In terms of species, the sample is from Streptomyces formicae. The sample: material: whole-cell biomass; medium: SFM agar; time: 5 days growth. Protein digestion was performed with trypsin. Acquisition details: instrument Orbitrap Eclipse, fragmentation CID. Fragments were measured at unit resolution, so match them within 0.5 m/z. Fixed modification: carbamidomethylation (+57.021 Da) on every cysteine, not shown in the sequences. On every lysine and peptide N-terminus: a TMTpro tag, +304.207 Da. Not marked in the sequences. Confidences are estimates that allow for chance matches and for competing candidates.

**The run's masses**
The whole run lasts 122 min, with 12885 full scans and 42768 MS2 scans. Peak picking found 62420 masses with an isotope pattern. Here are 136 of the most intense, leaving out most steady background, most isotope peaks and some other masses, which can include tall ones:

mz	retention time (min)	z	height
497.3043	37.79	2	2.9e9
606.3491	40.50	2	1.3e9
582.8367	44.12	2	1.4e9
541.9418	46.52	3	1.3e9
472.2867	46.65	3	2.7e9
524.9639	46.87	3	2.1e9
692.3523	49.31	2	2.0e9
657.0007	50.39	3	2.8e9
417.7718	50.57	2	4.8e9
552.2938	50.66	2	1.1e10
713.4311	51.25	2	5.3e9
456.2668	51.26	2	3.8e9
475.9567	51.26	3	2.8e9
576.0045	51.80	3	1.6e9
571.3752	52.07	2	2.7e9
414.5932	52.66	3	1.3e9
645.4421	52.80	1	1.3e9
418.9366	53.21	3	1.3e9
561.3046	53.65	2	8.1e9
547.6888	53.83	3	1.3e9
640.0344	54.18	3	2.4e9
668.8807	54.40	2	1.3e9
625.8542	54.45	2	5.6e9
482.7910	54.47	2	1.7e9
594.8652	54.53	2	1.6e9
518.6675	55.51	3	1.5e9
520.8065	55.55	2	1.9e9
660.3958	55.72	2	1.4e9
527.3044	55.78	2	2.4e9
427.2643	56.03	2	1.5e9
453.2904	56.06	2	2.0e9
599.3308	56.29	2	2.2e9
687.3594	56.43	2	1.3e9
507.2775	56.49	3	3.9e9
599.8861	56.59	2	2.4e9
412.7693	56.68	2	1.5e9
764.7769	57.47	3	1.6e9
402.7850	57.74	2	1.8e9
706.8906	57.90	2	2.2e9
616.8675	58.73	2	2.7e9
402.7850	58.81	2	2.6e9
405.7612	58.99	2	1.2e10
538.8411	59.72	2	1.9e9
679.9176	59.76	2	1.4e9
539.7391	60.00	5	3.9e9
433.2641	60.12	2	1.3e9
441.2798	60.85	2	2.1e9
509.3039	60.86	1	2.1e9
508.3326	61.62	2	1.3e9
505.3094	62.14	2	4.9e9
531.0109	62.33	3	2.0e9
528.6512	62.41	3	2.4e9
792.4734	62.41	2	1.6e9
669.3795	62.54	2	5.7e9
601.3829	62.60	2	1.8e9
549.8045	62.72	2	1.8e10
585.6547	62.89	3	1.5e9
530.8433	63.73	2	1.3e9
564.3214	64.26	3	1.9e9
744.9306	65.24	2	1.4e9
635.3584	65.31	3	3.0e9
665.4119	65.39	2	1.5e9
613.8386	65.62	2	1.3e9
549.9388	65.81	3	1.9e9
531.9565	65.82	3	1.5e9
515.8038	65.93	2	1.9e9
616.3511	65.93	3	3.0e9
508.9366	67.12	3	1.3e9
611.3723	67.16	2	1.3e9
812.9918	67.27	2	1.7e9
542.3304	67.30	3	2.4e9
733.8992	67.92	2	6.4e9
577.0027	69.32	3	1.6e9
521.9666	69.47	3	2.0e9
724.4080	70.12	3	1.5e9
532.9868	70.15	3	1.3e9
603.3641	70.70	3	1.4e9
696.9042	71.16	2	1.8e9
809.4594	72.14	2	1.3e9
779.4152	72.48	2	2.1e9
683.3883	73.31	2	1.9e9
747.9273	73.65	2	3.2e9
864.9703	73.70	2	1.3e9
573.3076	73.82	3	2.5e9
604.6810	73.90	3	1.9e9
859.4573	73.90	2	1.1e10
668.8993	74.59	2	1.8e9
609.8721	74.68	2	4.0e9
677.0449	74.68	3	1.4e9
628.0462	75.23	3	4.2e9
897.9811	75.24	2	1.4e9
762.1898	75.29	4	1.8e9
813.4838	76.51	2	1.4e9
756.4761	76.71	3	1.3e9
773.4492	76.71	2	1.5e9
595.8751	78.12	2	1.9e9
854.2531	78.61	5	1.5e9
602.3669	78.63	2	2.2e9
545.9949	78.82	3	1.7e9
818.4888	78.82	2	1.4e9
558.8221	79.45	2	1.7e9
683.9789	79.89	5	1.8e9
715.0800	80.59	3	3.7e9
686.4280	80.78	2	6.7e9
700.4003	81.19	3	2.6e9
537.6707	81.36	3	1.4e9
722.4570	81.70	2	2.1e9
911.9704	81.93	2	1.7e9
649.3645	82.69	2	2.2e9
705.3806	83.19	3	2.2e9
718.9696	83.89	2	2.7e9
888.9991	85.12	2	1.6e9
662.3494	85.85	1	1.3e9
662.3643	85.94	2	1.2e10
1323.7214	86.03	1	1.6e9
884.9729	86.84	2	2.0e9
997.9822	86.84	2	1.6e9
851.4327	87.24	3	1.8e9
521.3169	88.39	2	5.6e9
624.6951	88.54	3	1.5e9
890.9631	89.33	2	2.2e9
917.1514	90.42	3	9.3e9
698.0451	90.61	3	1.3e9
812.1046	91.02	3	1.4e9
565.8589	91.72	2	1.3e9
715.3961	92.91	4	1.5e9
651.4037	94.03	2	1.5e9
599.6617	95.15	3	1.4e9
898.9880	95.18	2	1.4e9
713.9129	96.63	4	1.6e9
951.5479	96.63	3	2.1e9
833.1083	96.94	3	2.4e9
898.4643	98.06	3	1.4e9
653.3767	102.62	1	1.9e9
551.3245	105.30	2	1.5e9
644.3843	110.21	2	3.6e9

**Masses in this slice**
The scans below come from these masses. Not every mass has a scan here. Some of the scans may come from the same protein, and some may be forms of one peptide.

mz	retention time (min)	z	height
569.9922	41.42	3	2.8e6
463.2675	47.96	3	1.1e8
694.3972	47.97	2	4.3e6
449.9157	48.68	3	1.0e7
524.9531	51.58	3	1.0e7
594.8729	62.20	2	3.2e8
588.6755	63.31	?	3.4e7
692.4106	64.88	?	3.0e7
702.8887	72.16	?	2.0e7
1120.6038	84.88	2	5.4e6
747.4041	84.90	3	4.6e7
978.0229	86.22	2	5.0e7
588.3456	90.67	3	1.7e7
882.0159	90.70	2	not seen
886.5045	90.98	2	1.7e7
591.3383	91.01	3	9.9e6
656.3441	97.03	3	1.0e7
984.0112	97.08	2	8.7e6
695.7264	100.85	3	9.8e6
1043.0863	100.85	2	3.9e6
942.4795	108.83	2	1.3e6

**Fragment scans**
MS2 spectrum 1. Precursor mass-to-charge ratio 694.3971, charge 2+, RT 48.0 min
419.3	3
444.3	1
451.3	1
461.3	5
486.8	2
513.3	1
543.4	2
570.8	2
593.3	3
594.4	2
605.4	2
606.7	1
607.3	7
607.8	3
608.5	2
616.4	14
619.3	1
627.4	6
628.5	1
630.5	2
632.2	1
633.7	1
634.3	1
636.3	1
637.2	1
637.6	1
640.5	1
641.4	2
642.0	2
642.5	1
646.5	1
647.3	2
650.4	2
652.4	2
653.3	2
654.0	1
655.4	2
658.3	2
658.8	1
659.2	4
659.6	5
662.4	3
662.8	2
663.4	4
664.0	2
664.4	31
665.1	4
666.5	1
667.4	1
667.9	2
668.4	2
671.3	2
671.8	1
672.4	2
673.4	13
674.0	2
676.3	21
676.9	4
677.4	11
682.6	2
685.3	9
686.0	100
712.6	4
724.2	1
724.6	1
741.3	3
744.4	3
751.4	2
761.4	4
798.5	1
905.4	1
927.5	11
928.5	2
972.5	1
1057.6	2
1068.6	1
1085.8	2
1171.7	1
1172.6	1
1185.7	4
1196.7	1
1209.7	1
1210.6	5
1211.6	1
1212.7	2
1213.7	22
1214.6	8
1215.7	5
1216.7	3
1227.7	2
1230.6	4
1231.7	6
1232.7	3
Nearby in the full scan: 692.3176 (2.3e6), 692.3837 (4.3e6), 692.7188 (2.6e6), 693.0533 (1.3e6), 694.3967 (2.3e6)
Call: RWNPNIQR - fairly high
Protein: Large ribosomal subunit protein bL28 (rpmB, A0A291QH45)
Peak annotations: {"y5": 627.4, "y6": 741.3, "y7": 927.5, "b1": 461.3, "b2": 647.3, "b3": 761.4, "b7": 1213.7, "b3-NH3": 744.4, "a7": 1185.7, "p-H2O++": 685.3, "y5 M+1": 628.5, "y7 M+1": 928.5, "b7 M+1": 1214.6}

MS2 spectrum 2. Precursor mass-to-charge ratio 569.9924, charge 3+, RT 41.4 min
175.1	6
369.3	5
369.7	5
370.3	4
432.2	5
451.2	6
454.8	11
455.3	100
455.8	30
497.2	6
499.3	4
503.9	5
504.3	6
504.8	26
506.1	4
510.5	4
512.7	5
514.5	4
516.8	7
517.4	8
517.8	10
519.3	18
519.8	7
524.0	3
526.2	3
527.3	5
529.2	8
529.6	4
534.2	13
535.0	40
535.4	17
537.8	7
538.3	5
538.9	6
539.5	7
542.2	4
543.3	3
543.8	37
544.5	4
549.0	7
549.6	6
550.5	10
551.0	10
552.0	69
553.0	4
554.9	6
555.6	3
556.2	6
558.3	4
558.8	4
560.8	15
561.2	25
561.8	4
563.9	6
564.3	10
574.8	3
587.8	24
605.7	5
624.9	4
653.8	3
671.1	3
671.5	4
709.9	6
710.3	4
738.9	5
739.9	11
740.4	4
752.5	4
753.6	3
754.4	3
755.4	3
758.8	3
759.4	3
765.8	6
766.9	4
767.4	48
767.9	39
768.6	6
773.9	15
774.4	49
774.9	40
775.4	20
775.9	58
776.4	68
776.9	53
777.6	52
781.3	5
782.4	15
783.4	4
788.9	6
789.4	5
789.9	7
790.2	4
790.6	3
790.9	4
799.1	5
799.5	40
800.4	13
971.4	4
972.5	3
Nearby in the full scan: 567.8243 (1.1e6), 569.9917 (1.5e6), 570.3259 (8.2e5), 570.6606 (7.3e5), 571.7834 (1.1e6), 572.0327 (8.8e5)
Call: KGDQPNGLDR - fairly high
Protein: Transcriptional regulator, TetR family (KY5_3936c, A0A291QBV2)
Peak annotations: {"y1": 175.1, "y7": 799.5, "y9": 971.4, "b3++": 455.3, "b4++": 519.3, "b9++": 767.4, "y7-NH3": 782.4, "p-H2O+++": 564.3, "y7-NH3 M+1": 783.4, "y7 M+1": 800.4, "y9 M+1": 972.5}

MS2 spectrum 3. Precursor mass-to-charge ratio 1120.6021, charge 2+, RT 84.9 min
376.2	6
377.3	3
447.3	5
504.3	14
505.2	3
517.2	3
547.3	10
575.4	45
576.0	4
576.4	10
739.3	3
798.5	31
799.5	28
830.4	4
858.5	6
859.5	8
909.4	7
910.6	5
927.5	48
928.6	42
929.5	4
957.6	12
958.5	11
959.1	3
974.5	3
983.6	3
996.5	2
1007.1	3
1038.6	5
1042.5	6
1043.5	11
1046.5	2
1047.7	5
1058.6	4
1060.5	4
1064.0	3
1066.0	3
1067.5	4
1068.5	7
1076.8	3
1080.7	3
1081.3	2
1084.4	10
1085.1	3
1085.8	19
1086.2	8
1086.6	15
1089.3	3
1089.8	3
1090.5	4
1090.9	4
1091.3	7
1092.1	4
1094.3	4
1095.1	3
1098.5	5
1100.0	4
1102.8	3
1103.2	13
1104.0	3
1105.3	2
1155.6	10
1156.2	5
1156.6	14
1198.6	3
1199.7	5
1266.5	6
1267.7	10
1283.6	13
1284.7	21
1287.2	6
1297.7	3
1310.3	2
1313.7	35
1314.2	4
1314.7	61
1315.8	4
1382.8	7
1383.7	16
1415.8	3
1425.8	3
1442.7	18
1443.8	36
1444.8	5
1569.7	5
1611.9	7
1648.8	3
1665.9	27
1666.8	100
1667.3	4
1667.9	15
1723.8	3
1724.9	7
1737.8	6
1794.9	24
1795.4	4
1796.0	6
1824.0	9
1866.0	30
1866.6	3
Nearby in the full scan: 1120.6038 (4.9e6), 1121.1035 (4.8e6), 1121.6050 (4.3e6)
Call: AAGAPWVQLDEPALVQDR - high
Protein: 5-methyltetrahydropteroyltriglutamate--homocysteine methyltransferase (metE, A0A291QLD3)
Peak annotations: {"y4": 517.2, "y7": 798.5, "y8": 927.5, "y9": 1042.5, "y10": 1155.6, "y11": 1283.6, "y12": 1382.8, "y14": 1665.9, "b1": 376.2, "b2": 447.3, "b3": 504.3, "b4": 575.4, "b6": 858.5, "b7": 957.6, "b8": 1085.8, "b9": 1198.6, "b10": 1313.7, "b11": 1442.7, "b14": 1723.8, "y14-NH3": 1648.8, "b8-H2O": 1067.5, "b8-NH3": 1068.5, "b11-NH3": 1425.8, "a4": 547.3, "a6": 830.4, "b3 M+1": 505.2}

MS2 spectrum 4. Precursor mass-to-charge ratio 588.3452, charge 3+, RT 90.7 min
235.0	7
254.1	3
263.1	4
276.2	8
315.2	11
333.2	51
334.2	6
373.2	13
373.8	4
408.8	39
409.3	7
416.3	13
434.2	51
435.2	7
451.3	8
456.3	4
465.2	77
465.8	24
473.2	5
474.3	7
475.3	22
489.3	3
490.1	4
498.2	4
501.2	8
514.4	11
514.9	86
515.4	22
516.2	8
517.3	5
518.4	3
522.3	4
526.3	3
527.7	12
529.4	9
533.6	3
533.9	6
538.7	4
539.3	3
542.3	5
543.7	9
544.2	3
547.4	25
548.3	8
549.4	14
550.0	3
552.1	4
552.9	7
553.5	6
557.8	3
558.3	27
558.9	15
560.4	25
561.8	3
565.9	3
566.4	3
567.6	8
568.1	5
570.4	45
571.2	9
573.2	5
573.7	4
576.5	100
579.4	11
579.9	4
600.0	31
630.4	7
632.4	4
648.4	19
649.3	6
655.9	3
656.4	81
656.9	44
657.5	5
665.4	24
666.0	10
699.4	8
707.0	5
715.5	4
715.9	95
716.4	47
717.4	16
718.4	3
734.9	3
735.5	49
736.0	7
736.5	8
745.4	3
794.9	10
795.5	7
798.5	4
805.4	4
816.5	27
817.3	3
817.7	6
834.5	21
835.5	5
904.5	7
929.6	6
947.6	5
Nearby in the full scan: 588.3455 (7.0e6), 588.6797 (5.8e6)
Call: TPEIAIVSTLTGTR - high
Protein: Malonyl CoA-acyl carrier protein transacylase (KY5_7337, A0A291QLM9)
Peak annotations: {"y2": 276.2, "y3": 333.2, "y4": 434.2, "y5": 547.4, "y6": 648.4, "y7": 735.5, "y8": 834.5, "y9": 947.6, "y9++": 474.3, "y11++": 566.4, "b3": 632.4, "b5": 816.5, "b6": 929.6, "b7++": 514.9, "b8++": 558.3, "b10++": 665.4, "b11++": 715.9, "b13++": 794.9, "y3-H2O": 315.2, "y4-H2O": 416.3, "y5-H2O": 529.4, "y6-H2O": 630.4, "b5-H2O": 798.5, "b8-H2O++": 549.4, "b9-H2O++": 600.0, "b10-H2O++": 656.4, "a2": 475.3, "b5++ or y8-H2O++": 408.8, "y4 M+1": 435.2, "y5 M+1": 548.3, "y6 M+1": 649.3, "y8 M+1": 835.5}

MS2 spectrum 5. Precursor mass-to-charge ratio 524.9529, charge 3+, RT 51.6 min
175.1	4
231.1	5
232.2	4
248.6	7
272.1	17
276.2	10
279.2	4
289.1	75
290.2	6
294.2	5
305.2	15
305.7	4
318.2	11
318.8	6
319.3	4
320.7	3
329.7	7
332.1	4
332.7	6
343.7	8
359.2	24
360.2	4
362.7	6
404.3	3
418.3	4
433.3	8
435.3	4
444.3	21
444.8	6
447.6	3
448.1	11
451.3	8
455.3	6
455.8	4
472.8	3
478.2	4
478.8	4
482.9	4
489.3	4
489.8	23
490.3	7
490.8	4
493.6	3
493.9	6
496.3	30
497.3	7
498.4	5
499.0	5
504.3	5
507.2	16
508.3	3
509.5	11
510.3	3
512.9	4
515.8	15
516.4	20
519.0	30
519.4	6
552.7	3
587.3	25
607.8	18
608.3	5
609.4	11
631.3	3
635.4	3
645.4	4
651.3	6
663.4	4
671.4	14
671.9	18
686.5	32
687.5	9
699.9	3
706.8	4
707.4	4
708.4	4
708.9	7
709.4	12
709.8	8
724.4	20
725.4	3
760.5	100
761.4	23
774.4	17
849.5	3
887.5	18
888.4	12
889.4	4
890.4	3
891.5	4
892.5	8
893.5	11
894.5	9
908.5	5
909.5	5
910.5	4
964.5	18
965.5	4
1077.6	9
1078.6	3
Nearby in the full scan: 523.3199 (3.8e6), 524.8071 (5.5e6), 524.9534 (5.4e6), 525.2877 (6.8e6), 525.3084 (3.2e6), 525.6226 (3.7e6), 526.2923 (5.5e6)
Call: AGPGVYDIHSPR - high
Protein: 5-methyltetrahydropteroyltriglutamate--homocysteine methyltransferase (metE, A0A291QLD3)
Peak annotations: {"y1": 175.1, "y2": 272.1, "y3": 359.2, "y4": 496.3, "y5": 609.4, "y5++": 305.2, "y6": 724.4, "y7": 887.5, "y7++": 444.3, "b2": 433.3, "b4": 587.3, "b5": 686.5, "b6": 849.5, "b7": 964.5, "b8": 1077.6, "b9++": 607.8, "b10++": 651.3, "b11++": 699.9, "p-H2O+++": 519.0, "y3 M+1": 360.2, "y4 M+1": 497.3, "b5 M+1": 687.5, "y6 M+1": 725.4, "y7 M+1": 888.4, "b7 M+1": 965.5, "b8 M+1": 1078.6}

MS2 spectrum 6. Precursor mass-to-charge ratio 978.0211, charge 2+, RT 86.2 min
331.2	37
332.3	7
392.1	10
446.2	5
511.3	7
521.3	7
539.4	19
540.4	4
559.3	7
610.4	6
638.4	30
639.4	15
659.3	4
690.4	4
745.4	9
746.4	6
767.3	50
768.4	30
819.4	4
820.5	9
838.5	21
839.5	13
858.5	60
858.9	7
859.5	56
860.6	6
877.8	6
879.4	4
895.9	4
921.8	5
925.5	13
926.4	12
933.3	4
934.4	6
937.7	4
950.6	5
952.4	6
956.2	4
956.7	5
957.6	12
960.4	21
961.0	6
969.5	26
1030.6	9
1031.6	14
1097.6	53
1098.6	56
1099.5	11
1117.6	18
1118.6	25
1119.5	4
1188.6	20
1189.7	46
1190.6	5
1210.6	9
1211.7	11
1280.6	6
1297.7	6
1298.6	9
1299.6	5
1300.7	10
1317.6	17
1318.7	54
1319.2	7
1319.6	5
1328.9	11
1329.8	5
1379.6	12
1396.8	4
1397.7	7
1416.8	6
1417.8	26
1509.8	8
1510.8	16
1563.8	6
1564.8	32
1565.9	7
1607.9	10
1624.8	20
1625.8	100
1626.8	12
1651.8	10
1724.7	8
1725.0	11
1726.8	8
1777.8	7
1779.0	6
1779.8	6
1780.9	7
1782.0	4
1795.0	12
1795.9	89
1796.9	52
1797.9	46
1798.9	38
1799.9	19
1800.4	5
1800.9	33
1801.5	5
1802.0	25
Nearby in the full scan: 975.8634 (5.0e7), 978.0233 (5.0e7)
Call: SFVEASGDLSVLDVGR - high
Protein: Malonyl CoA-acyl carrier protein transacylase (KY5_7337, A0A291QLM9)
Peak annotations: {"y3": 331.2, "y4": 446.2, "y5": 559.3, "y7": 745.4, "y8": 858.5, "y10": 1030.6, "y11": 1117.6, "y12": 1188.6, "y13": 1317.6, "y13++": 659.3, "y14": 1416.8, "y15": 1563.8, "b1": 392.1, "b2": 539.4, "b3": 638.4, "b4": 767.3, "b5": 838.5, "b6": 925.5, "b8": 1097.6, "b9": 1210.6, "b10": 1297.7, "b11": 1396.8, "b12": 1509.8, "b13": 1624.8, "b15": 1780.9, "y13-NH3": 1300.7, "b2-H2O": 521.3, "b5-H2O": 820.5, "b10-NH3": 1280.6, "a2": 511.3, "a3": 610.4, "b2 M+1": 540.4, "b3 M+1": 639.4, "b4 M+1": 768.4, "b5 M+1": 839.5, "b15 M+1": 1782.0}

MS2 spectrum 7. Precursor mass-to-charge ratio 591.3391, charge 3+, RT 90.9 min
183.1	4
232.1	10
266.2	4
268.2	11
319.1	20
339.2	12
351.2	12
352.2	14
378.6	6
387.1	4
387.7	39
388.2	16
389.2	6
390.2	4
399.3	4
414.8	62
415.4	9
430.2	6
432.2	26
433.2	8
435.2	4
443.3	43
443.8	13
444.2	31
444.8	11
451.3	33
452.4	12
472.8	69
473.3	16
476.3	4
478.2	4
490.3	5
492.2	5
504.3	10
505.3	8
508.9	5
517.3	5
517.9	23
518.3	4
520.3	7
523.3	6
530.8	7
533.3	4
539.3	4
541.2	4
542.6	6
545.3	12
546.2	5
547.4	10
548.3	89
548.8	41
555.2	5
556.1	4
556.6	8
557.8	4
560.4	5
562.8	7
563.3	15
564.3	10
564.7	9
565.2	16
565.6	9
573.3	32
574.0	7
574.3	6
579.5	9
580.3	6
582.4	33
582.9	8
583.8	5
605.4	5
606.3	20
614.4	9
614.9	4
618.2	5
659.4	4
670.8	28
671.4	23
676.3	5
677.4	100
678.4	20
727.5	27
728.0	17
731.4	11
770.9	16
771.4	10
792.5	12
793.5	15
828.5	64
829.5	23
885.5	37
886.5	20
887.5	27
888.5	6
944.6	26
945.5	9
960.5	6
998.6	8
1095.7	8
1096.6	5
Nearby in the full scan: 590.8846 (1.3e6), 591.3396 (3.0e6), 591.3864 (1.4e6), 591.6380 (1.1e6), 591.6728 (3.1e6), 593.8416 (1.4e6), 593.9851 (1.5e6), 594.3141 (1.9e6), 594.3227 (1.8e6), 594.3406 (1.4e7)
Call: ATEAPIGPWLLSGR - high
Protein: Malonyl CoA-acyl carrier protein transacylase (KY5_7337, A0A291QLM9)
Peak annotations: {"y2": 232.1, "y3": 319.1, "y4": 432.2, "y5": 545.3, "y6": 731.4, "y7": 828.5, "y7++": 414.8, "y8": 885.5, "y8++": 443.3, "y9": 998.6, "y10": 1095.7, "y10++": 548.3, "b3": 606.3, "b4": 677.4, "b5++": 387.7, "b6": 887.5, "b7": 944.6, "b7++": 472.8, "b9++": 614.4, "b10++": 670.8, "b11++": 727.5, "b12++": 770.9, "b4-H2O": 659.4, "y4 M+1": 433.2, "y5 M+1": 546.2, "b4 M+1": 678.4, "y7 M+1": 829.5, "y8 M+1": 886.5, "b6 M+1": 888.5, "b7 M+1": 945.5, "y10 M+1": 1096.6}

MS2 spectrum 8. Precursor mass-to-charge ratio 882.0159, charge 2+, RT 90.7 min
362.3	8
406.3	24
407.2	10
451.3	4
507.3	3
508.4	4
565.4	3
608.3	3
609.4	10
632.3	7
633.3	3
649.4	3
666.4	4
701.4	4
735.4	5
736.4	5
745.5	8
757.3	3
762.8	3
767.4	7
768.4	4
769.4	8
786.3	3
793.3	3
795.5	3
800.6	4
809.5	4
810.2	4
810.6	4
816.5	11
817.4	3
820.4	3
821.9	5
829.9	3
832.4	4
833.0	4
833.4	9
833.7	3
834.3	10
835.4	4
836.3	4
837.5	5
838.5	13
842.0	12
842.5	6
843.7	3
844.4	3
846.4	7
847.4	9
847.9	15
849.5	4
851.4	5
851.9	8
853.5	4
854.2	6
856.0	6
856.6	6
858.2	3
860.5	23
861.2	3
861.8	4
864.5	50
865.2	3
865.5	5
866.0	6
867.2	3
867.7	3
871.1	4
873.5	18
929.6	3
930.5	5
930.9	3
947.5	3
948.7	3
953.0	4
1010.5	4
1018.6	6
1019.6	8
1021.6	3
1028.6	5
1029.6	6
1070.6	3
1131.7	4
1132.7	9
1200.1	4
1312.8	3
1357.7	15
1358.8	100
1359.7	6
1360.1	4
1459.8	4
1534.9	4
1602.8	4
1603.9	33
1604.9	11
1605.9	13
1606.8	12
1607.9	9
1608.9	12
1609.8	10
The same neutral mass as scan 4, in a different charge state and at about the same time. Shared peaks include that scan's b3, b5, y7, y8 and y9.
Call: TPEIAIVSTLTGTR - fairly high
Protein: Malonyl CoA-acyl carrier protein transacylase (KY5_7337, A0A291QLM9)
Peak annotations: {"y7": 735.4, "y8": 834.3, "y9": 947.5, "y10": 1018.6, "y11": 1131.7, "y13": 1357.7, "b1": 406.3, "b3": 632.3, "b4": 745.5, "b5": 816.5, "b7": 1028.6, "y9-NH3": 930.5, "b7-H2O": 1010.5, "b3 M+1": 633.3, "y8 M+1": 835.4}

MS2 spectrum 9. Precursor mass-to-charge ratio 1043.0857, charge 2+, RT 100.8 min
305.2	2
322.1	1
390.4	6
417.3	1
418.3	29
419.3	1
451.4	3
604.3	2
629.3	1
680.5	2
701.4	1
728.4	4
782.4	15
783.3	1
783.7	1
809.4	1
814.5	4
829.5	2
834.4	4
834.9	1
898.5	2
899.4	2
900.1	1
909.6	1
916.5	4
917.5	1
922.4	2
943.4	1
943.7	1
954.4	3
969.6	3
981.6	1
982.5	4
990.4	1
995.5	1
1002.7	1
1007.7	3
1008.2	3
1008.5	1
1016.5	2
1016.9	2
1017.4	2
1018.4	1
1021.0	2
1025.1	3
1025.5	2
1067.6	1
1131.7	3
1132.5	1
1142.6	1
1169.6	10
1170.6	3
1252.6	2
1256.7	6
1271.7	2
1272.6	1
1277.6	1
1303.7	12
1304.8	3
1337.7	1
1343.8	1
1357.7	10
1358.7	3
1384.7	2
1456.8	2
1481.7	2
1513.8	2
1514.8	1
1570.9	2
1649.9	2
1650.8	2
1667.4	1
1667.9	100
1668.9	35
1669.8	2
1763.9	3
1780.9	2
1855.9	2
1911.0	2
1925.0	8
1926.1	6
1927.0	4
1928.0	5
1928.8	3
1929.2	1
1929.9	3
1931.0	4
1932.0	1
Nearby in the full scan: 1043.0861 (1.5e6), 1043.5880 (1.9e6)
Call: LPGGVTSPEELWQVLR - high
Protein: Malonyl CoA-acyl carrier protein transacylase (KY5_7337, A0A291QLM9)
Peak annotations: {"y5": 701.4, "y6": 814.5, "y9": 1169.6, "y10": 1256.7, "y11": 1357.7, "y15": 1667.9, "y15++": 834.4, "b1": 418.3, "b5": 728.4, "b7": 916.5, "b9": 1142.6, "b10": 1271.7, "b11": 1384.7, "b15": 1911.0, "y15-H2O": 1649.9, "a1": 390.4, "b1 M+1": 419.3, "b7 M+1": 917.5, "y9 M+1": 1170.6, "b10 M+1": 1272.6, "y11 M+1": 1358.7, "y15-H2O M+1": 1650.8, "y15 M+1": 1668.9}

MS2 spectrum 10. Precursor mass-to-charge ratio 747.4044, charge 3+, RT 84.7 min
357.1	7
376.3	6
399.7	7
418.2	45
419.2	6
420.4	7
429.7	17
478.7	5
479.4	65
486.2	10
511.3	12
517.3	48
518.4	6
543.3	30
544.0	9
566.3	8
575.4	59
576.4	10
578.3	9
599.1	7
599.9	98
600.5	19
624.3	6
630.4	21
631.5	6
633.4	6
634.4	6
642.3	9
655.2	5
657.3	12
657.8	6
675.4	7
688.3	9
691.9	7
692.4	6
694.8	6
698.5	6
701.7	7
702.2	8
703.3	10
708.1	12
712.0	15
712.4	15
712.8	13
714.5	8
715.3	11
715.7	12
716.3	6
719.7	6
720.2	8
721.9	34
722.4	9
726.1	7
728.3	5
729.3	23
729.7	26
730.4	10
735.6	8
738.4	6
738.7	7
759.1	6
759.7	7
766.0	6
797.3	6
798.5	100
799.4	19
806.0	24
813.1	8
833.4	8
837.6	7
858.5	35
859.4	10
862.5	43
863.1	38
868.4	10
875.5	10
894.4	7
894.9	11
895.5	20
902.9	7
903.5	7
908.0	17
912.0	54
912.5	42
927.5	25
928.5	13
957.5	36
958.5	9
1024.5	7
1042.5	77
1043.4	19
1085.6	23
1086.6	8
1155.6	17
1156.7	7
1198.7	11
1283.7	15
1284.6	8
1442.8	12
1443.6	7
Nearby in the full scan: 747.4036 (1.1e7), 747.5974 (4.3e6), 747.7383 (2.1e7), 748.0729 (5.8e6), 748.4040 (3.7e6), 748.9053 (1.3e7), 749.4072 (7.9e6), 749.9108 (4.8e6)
The same neutral mass as scan 3, at another charge and at about the same time. The peaks in common include that scan's b9, b11, y4, y7, y8, y9, y10 and y11.
Call: AAGAPWVQLDEPALVQDR - high
Protein: 5-methyltetrahydropteroyltriglutamate--homocysteine methyltransferase (metE, A0A291QLD3)
Peak annotations: {"y3": 418.2, "y4": 517.3, "y5": 630.4, "y7": 798.5, "y7++": 399.7, "y8": 927.5, "y9": 1042.5, "y10": 1155.6, "y10++": 578.3, "y11": 1283.7, "y11++": 642.3, "y12++": 691.9, "y14++": 833.4, "b1": 376.3, "b4": 575.4, "b6": 858.5, "b7": 957.5, "b7++": 479.4, "b8": 1085.6, "b8++": 543.3, "b9": 1198.7, "b9++": 599.9, "b10++": 657.3, "b11": 1442.8, "b11++": 721.9, "b13++": 806.0, "b14++": 862.5, "b15++": 912.0, "y3 M+1": 419.2, "y4 M+1": 518.4, "b4 M+1": 576.4, "y5 M+1": 631.5, "y7 M+1": 799.4, "b6 M+1": 859.4, "y8 M+1": 928.5, "b7 M+1": 958.5, "y9 M+1": 1043.4, "b8 M+1": 1086.6, "y10 M+1": 1156.7, "y11 M+1": 1284.6}

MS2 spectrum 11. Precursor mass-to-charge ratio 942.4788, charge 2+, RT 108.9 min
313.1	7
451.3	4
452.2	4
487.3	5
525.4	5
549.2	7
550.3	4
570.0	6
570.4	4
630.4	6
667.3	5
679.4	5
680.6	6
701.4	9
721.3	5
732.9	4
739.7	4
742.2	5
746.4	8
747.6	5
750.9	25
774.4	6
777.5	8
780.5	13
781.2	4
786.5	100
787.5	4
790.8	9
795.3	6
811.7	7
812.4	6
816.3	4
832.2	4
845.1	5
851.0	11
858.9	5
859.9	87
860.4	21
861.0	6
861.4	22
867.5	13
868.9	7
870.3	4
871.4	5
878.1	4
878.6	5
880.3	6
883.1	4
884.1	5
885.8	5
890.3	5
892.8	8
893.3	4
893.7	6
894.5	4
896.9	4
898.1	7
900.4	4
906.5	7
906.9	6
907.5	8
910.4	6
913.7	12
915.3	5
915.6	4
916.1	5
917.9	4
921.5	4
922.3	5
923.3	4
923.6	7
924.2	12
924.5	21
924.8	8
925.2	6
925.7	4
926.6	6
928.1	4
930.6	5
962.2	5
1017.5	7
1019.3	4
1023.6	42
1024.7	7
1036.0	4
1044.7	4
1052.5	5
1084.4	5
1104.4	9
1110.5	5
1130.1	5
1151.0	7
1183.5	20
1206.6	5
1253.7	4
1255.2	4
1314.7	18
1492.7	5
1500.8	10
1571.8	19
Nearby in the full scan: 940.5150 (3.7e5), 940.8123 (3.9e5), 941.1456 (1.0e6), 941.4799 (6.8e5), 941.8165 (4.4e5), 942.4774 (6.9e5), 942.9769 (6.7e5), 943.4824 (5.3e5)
Call: SGAFLSGVSGFDAAFF - high
Protein: Malonyl CoA-acyl carrier protein transacylase (KY5_7337, A0A291QLM9)
Peak annotations: {"y2": 313.1, "y5": 570.4, "y7": 774.4, "y8": 861.4, "y10": 1017.5, "y11": 1104.4, "y15": 1492.7, "b4": 667.3, "b5": 780.5, "b6": 867.5, "b7": 924.5, "b8": 1023.6, "b11": 1314.7, "b13": 1500.8, "b14": 1571.8, "b7-H2O": 906.5, "b7-NH3": 907.5, "b8 M+1": 1024.7}

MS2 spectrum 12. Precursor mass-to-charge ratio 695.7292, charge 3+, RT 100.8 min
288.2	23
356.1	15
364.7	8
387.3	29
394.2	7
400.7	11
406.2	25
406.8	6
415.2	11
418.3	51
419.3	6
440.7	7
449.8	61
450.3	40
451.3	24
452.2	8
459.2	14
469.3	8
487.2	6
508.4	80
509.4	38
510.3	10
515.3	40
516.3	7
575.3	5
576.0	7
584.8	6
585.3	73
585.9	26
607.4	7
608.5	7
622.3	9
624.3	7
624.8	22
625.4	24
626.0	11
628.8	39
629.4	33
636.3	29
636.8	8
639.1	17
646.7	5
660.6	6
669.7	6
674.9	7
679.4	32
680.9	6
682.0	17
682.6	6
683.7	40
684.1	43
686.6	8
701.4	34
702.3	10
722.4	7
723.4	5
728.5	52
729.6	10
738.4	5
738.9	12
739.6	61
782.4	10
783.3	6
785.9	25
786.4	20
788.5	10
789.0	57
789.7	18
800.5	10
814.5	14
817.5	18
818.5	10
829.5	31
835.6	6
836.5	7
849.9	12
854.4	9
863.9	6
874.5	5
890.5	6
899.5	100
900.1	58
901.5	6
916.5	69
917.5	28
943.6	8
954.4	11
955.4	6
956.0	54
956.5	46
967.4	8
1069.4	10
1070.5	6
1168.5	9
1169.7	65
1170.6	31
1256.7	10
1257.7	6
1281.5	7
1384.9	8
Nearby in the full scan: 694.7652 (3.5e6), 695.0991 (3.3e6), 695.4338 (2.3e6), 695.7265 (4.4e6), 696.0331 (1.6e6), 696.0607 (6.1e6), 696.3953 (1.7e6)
The same neutral mass as scan 9, in a different charge state and at about the same time. Shared peaks include that scan's b1, b5, b7, b11, y5, y6, y9 and y10.
Call: LPGGVTSPEELWQVLR - high
Protein: Malonyl CoA-acyl carrier protein transacylase (KY5_7337, A0A291QLM9)
Peak annotations: {"y2": 288.2, "y3": 387.3, "y5": 701.4, "y6": 814.5, "y7": 943.6, "y9": 1169.7, "y9++": 585.3, "y10": 1256.7, "y10++": 628.8, "y11++": 679.4, "b1": 418.3, "b4": 629.4, "b5": 728.5, "b6": 829.5, "b7": 916.5, "b10++": 636.3, "b11": 1384.9, "b13++": 849.9, "b14++": 899.5, "b15++": 956.0, "b11-H2O++": 684.1, "b14-H2O++": 890.5, "y4 or b2": 515.3, "y14++ or b12++": 785.9, "b1 M+1": 419.3, "y5 M+1": 702.3, "b5 M+1": 729.6, "b7 M+1": 917.5, "y9 M+1": 1170.6, "y10 M+1": 1257.7}

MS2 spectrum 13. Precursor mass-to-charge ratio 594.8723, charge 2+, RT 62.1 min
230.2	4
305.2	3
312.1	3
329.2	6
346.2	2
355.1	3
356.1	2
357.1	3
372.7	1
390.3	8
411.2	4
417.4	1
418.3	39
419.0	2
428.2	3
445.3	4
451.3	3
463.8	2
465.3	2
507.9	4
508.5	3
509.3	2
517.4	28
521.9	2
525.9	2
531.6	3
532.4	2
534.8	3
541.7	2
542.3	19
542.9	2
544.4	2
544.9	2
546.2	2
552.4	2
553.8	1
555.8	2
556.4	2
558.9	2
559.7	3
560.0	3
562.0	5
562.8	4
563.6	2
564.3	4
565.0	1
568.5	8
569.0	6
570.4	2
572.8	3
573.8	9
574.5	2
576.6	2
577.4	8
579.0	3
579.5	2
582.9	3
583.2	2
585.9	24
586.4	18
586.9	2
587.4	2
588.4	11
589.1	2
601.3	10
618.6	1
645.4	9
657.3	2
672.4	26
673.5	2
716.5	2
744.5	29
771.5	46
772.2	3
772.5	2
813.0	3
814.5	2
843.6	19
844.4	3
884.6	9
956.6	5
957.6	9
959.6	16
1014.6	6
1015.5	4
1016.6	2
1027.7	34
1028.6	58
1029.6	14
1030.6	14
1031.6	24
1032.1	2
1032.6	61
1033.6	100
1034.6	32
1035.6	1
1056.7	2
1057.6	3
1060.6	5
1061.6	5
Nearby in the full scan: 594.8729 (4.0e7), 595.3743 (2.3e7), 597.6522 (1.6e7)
Call: LVAGVVNGR - high
Protein: 5-methyltetrahydropteroyltriglutamate--homocysteine methyltransferase (metE, A0A291QLD3)
Peak annotations: {"y4": 445.3, "y6": 601.3, "y7": 672.4, "y8": 771.5, "b1": 418.3, "b2": 517.4, "b3": 588.4, "b4": 645.4, "b5": 744.5, "b6": 843.6, "b7": 957.6, "b8": 1014.6, "y3-NH3": 329.2, "y4-NH3": 428.2, "a1": 390.3, "p-H2O++": 585.9, "y7 M+1": 673.5, "b6 M+1": 844.4, "b8 M+1": 1015.5}

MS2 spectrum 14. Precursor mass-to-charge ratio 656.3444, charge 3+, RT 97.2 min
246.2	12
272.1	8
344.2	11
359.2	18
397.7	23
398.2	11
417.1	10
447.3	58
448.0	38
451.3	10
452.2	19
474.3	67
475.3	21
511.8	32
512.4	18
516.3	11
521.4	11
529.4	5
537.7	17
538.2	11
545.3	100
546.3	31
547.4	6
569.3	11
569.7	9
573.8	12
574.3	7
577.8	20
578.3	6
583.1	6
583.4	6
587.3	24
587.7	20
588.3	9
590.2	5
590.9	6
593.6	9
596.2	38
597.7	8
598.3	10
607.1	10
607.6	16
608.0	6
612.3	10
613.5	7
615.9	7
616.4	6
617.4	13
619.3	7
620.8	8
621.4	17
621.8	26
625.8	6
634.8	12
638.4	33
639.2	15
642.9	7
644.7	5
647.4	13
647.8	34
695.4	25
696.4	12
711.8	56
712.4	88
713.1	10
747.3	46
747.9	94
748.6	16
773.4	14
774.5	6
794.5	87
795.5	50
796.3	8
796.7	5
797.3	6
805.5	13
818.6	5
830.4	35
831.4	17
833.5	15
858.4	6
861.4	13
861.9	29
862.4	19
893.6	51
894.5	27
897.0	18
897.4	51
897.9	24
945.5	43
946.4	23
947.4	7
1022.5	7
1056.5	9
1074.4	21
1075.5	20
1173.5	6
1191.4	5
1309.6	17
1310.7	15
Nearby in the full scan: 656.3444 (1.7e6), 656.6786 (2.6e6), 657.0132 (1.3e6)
Call: FWGVVEDGDIADLAR - high
Protein: Malonyl CoA-acyl carrier protein transacylase (KY5_7337, A0A291QLM9)
Peak annotations: {"y2": 246.2, "y3": 359.2, "y4": 474.3, "y5": 545.3, "y7": 773.4, "y8": 830.4, "y9": 945.5, "y10": 1074.4, "y10++": 537.7, "y11": 1173.5, "y11++": 587.3, "b1": 452.2, "b2": 638.4, "b3": 695.4, "b4": 794.5, "b5": 893.6, "b6": 1022.5, "b6++": 511.8, "b7++": 569.3, "b8++": 597.7, "b9": 1309.6, "b10++": 711.8, "b11++": 747.3, "b13++": 861.4, "b14++": 897.4, "y10-H2O": 1056.5, "y11-H2O++": 578.3, "y4 M+1": 475.3, "y5 M+1": 546.3, "b3 M+1": 696.4, "y7 M+1": 774.5, "b4 M+1": 795.5, "y8 M+1": 831.4, "b5 M+1": 894.5, "y9 M+1": 946.4, "b9 M+1": 1310.7}

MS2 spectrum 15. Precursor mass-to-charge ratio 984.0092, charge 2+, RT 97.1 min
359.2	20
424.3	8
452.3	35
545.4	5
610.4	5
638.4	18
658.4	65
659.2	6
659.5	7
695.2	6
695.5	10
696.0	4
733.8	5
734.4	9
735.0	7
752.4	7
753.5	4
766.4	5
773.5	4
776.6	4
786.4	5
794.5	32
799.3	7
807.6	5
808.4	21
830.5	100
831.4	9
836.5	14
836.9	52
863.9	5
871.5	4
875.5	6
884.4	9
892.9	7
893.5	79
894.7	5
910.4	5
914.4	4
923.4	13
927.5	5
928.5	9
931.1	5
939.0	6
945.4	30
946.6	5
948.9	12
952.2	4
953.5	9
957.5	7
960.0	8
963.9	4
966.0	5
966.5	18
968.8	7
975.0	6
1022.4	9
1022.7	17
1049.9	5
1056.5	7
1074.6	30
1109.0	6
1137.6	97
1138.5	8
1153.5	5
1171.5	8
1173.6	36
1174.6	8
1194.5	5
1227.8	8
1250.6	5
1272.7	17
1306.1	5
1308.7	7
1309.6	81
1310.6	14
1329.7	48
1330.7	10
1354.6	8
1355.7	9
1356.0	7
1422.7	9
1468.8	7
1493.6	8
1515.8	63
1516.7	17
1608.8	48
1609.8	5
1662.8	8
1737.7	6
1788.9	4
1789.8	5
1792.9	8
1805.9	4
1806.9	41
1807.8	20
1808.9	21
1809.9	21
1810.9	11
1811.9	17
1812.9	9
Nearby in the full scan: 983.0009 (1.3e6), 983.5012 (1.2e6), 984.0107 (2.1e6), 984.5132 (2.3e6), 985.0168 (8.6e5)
Same neutral mass as scan 14, at another charge and at about the same time. The peaks in common include that scan's b9, y3, y5, y7, y8, y9, y10 and y11.
Call: FWGVVEDGDIADLAR - high
Protein: Malonyl CoA-acyl carrier protein transacylase (KY5_7337, A0A291QLM9)
Peak annotations: {"y3": 359.2, "y5": 545.4, "y6": 658.4, "y7": 773.5, "y8": 830.5, "y9": 945.4, "y10": 1074.6, "y11": 1173.6, "y12": 1272.7, "y13": 1329.7, "y14": 1515.8, "b1": 452.3, "b2": 638.4, "b3": 695.5, "b4": 794.5, "b5": 893.5, "b6": 1022.7, "b7": 1137.6, "b8": 1194.5, "b9": 1309.6, "b10": 1422.7, "b11": 1493.6, "b12": 1608.8, "b14": 1792.9, "y9-H2O": 927.5, "y10-H2O": 1056.5, "b4-H2O": 776.6, "b5-H2O": 875.5, "a1": 424.3, "a2": 610.4, "a4": 766.4, "p-H2O++": 975.0, "y6 M+1": 659.2, "y8 M+1": 831.4, "b5 M+1": 894.7, "y9 M+1": 946.6, "b7 M+1": 1138.5, "y11 M+1": 1174.6, "b9 M+1": 1310.6, "y13 M+1": 1330.7, "y14 M+1": 1516.7, "b12 M+1": 1609.8}

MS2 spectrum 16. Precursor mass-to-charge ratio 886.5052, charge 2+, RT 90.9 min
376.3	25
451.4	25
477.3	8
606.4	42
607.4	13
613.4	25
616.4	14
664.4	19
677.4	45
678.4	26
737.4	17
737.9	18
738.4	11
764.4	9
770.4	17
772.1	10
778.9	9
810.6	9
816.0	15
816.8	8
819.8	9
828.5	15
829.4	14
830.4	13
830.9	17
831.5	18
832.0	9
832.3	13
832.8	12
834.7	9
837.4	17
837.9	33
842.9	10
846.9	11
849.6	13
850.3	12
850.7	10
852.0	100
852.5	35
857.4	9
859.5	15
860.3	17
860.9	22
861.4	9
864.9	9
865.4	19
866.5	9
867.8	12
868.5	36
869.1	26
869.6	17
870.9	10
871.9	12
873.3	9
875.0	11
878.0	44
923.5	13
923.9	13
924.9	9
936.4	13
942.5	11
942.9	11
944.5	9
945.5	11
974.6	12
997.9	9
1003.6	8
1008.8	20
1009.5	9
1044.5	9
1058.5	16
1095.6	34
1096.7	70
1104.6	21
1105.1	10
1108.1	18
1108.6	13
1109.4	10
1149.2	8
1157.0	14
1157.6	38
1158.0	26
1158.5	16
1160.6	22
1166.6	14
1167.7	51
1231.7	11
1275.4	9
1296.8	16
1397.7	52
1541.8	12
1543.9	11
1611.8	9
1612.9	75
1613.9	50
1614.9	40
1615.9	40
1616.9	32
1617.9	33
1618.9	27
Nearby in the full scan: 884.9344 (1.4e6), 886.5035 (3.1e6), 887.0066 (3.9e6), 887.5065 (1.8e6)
The same neutral mass as scan 7, in a different charge state and at about the same time. The peaks in common include that scan's b3, b4, b7, y7 and y10.
Call: ATEAPIGPWLLSGR - fairly high
Protein: Malonyl CoA-acyl carrier protein transacylase (KY5_7337, A0A291QLM9)
Peak annotations: {"y7": 828.5, "y10": 1095.6, "y11": 1166.6, "b1": 376.3, "b2": 477.3, "b3": 606.4, "b4": 677.4, "b7": 944.5, "a6": 859.5, "p-H2O++": 878.0, "b3 M+1": 607.4, "b4 M+1": 678.4}

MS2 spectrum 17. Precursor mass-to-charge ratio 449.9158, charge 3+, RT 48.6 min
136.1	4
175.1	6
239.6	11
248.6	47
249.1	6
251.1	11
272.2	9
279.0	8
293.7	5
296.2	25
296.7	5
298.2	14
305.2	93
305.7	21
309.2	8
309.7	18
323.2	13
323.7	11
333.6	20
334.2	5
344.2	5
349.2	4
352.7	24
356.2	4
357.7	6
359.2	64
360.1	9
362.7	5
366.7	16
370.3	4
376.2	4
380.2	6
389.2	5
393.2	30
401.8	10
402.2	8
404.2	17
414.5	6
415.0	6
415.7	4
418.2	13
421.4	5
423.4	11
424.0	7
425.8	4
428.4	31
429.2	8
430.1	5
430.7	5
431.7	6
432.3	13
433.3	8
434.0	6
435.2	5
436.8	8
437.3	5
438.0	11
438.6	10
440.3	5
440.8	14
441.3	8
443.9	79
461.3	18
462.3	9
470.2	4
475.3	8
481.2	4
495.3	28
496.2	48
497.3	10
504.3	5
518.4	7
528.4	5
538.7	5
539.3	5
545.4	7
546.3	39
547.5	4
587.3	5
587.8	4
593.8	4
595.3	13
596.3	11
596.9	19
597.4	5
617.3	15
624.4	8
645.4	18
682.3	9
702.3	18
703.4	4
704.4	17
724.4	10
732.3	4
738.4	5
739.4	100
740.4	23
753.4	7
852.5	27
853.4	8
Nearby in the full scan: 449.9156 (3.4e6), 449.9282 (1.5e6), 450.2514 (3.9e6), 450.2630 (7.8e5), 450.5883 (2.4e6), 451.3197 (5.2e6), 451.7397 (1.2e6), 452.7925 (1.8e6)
Compared with scan 5, the neutral mass is about 225.11 Da lighter. The peaks in common include that scan's y1, y2, y3, y4, y5++ and y6. Moved by the same mass, divided by the ion's charge: scan 5's b5 to 461.3 (b2 here), b6 to 624.4 (b3 here), b7 to 739.4 (b4 here), b8 to 852.5 (b5 here), b9++ to 495.3 (b6++ here).
Call: GVYDIHSPR - high
Protein: 5-methyltetrahydropteroyltriglutamate--homocysteine methyltransferase (metE, A0A291QLD3)
Peak annotations: {"y1": 175.1, "y2": 272.2, "y3": 359.2, "y4": 496.2, "y4++": 248.6, "y5++": 305.2, "y6": 724.4, "y6++": 362.7, "b2": 461.3, "b3": 624.4, "b4": 739.4, "b5": 852.5, "b6++": 495.3, "b8++": 587.3, "p-H2O+++": 443.9, "immonium Y": 136.1, "y3 M+1": 360.1, "y4 M+1": 497.3, "b4 M+1": 740.4, "b5 M+1": 853.4}

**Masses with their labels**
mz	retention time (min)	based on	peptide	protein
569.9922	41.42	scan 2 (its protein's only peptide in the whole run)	KGDQPNGLDR	Transcriptional regulator, TetR family (A0A291QBV2) (rests on one peptide)
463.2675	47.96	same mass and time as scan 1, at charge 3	RWNPNIQR	rpmB
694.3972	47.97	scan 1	RWNPNIQR	rpmB
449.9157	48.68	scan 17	GVYDIHSPR	metE
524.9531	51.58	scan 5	AGPGVYDIHSPR	metE
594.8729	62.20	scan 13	LVAGVVNGR	metE
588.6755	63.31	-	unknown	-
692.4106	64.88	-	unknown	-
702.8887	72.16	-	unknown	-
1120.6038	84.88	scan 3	AAGAPWVQLDEPALVQDR	metE
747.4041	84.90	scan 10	AAGAPWVQLDEPALVQDR	metE
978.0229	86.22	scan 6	SFVEASGDLSVLDVGR	Malonyl CoA-acyl carrier protein transacylase (A0A291QLM9)
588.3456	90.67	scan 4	TPEIAIVSTLTGTR	Malonyl CoA-acyl carrier protein transacylase (A0A291QLM9)
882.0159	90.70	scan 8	TPEIAIVSTLTGTR	Malonyl CoA-acyl carrier protein transacylase (A0A291QLM9)
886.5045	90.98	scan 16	ATEAPIGPWLLSGR	Malonyl CoA-acyl carrier protein transacylase (A0A291QLM9)
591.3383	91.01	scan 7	ATEAPIGPWLLSGR	Malonyl CoA-acyl carrier protein transacylase (A0A291QLM9)
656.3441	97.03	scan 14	FWGVVEDGDIADLAR	Malonyl CoA-acyl carrier protein transacylase (A0A291QLM9)
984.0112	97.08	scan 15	FWGVVEDGDIADLAR	Malonyl CoA-acyl carrier protein transacylase (A0A291QLM9)
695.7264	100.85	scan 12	LPGGVTSPEELWQVLR	Malonyl CoA-acyl carrier protein transacylase (A0A291QLM9)
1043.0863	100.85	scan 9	LPGGVTSPEELWQVLR	Malonyl CoA-acyl carrier protein transacylase (A0A291QLM9)
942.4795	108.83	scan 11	SGAFLSGVSGFDAAFF	Malonyl CoA-acyl carrier protein transacylase (A0A291QLM9)

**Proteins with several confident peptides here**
- Scans 3, 5, 10, 13 and 17: 4 peptides of 5-methyltetrahydropteroyltriglutamate--homocysteine methyltransferase (metE, A0A291QLD3). These scans cover residues 206-223, 297-305 and 701-712 of its 772 residues.
- Scans 4, 6, 7, 8, 9, 11, 12, 14, 15 and 16: 6 peptides of Malonyl CoA-acyl carrier protein transacylase (KY5_7337, A0A291QLM9). These scans cover residues 510-525, 935-949, 1576-1591, 1626-1641, 5408-5421 and 5708-5721 of its 6718 residues.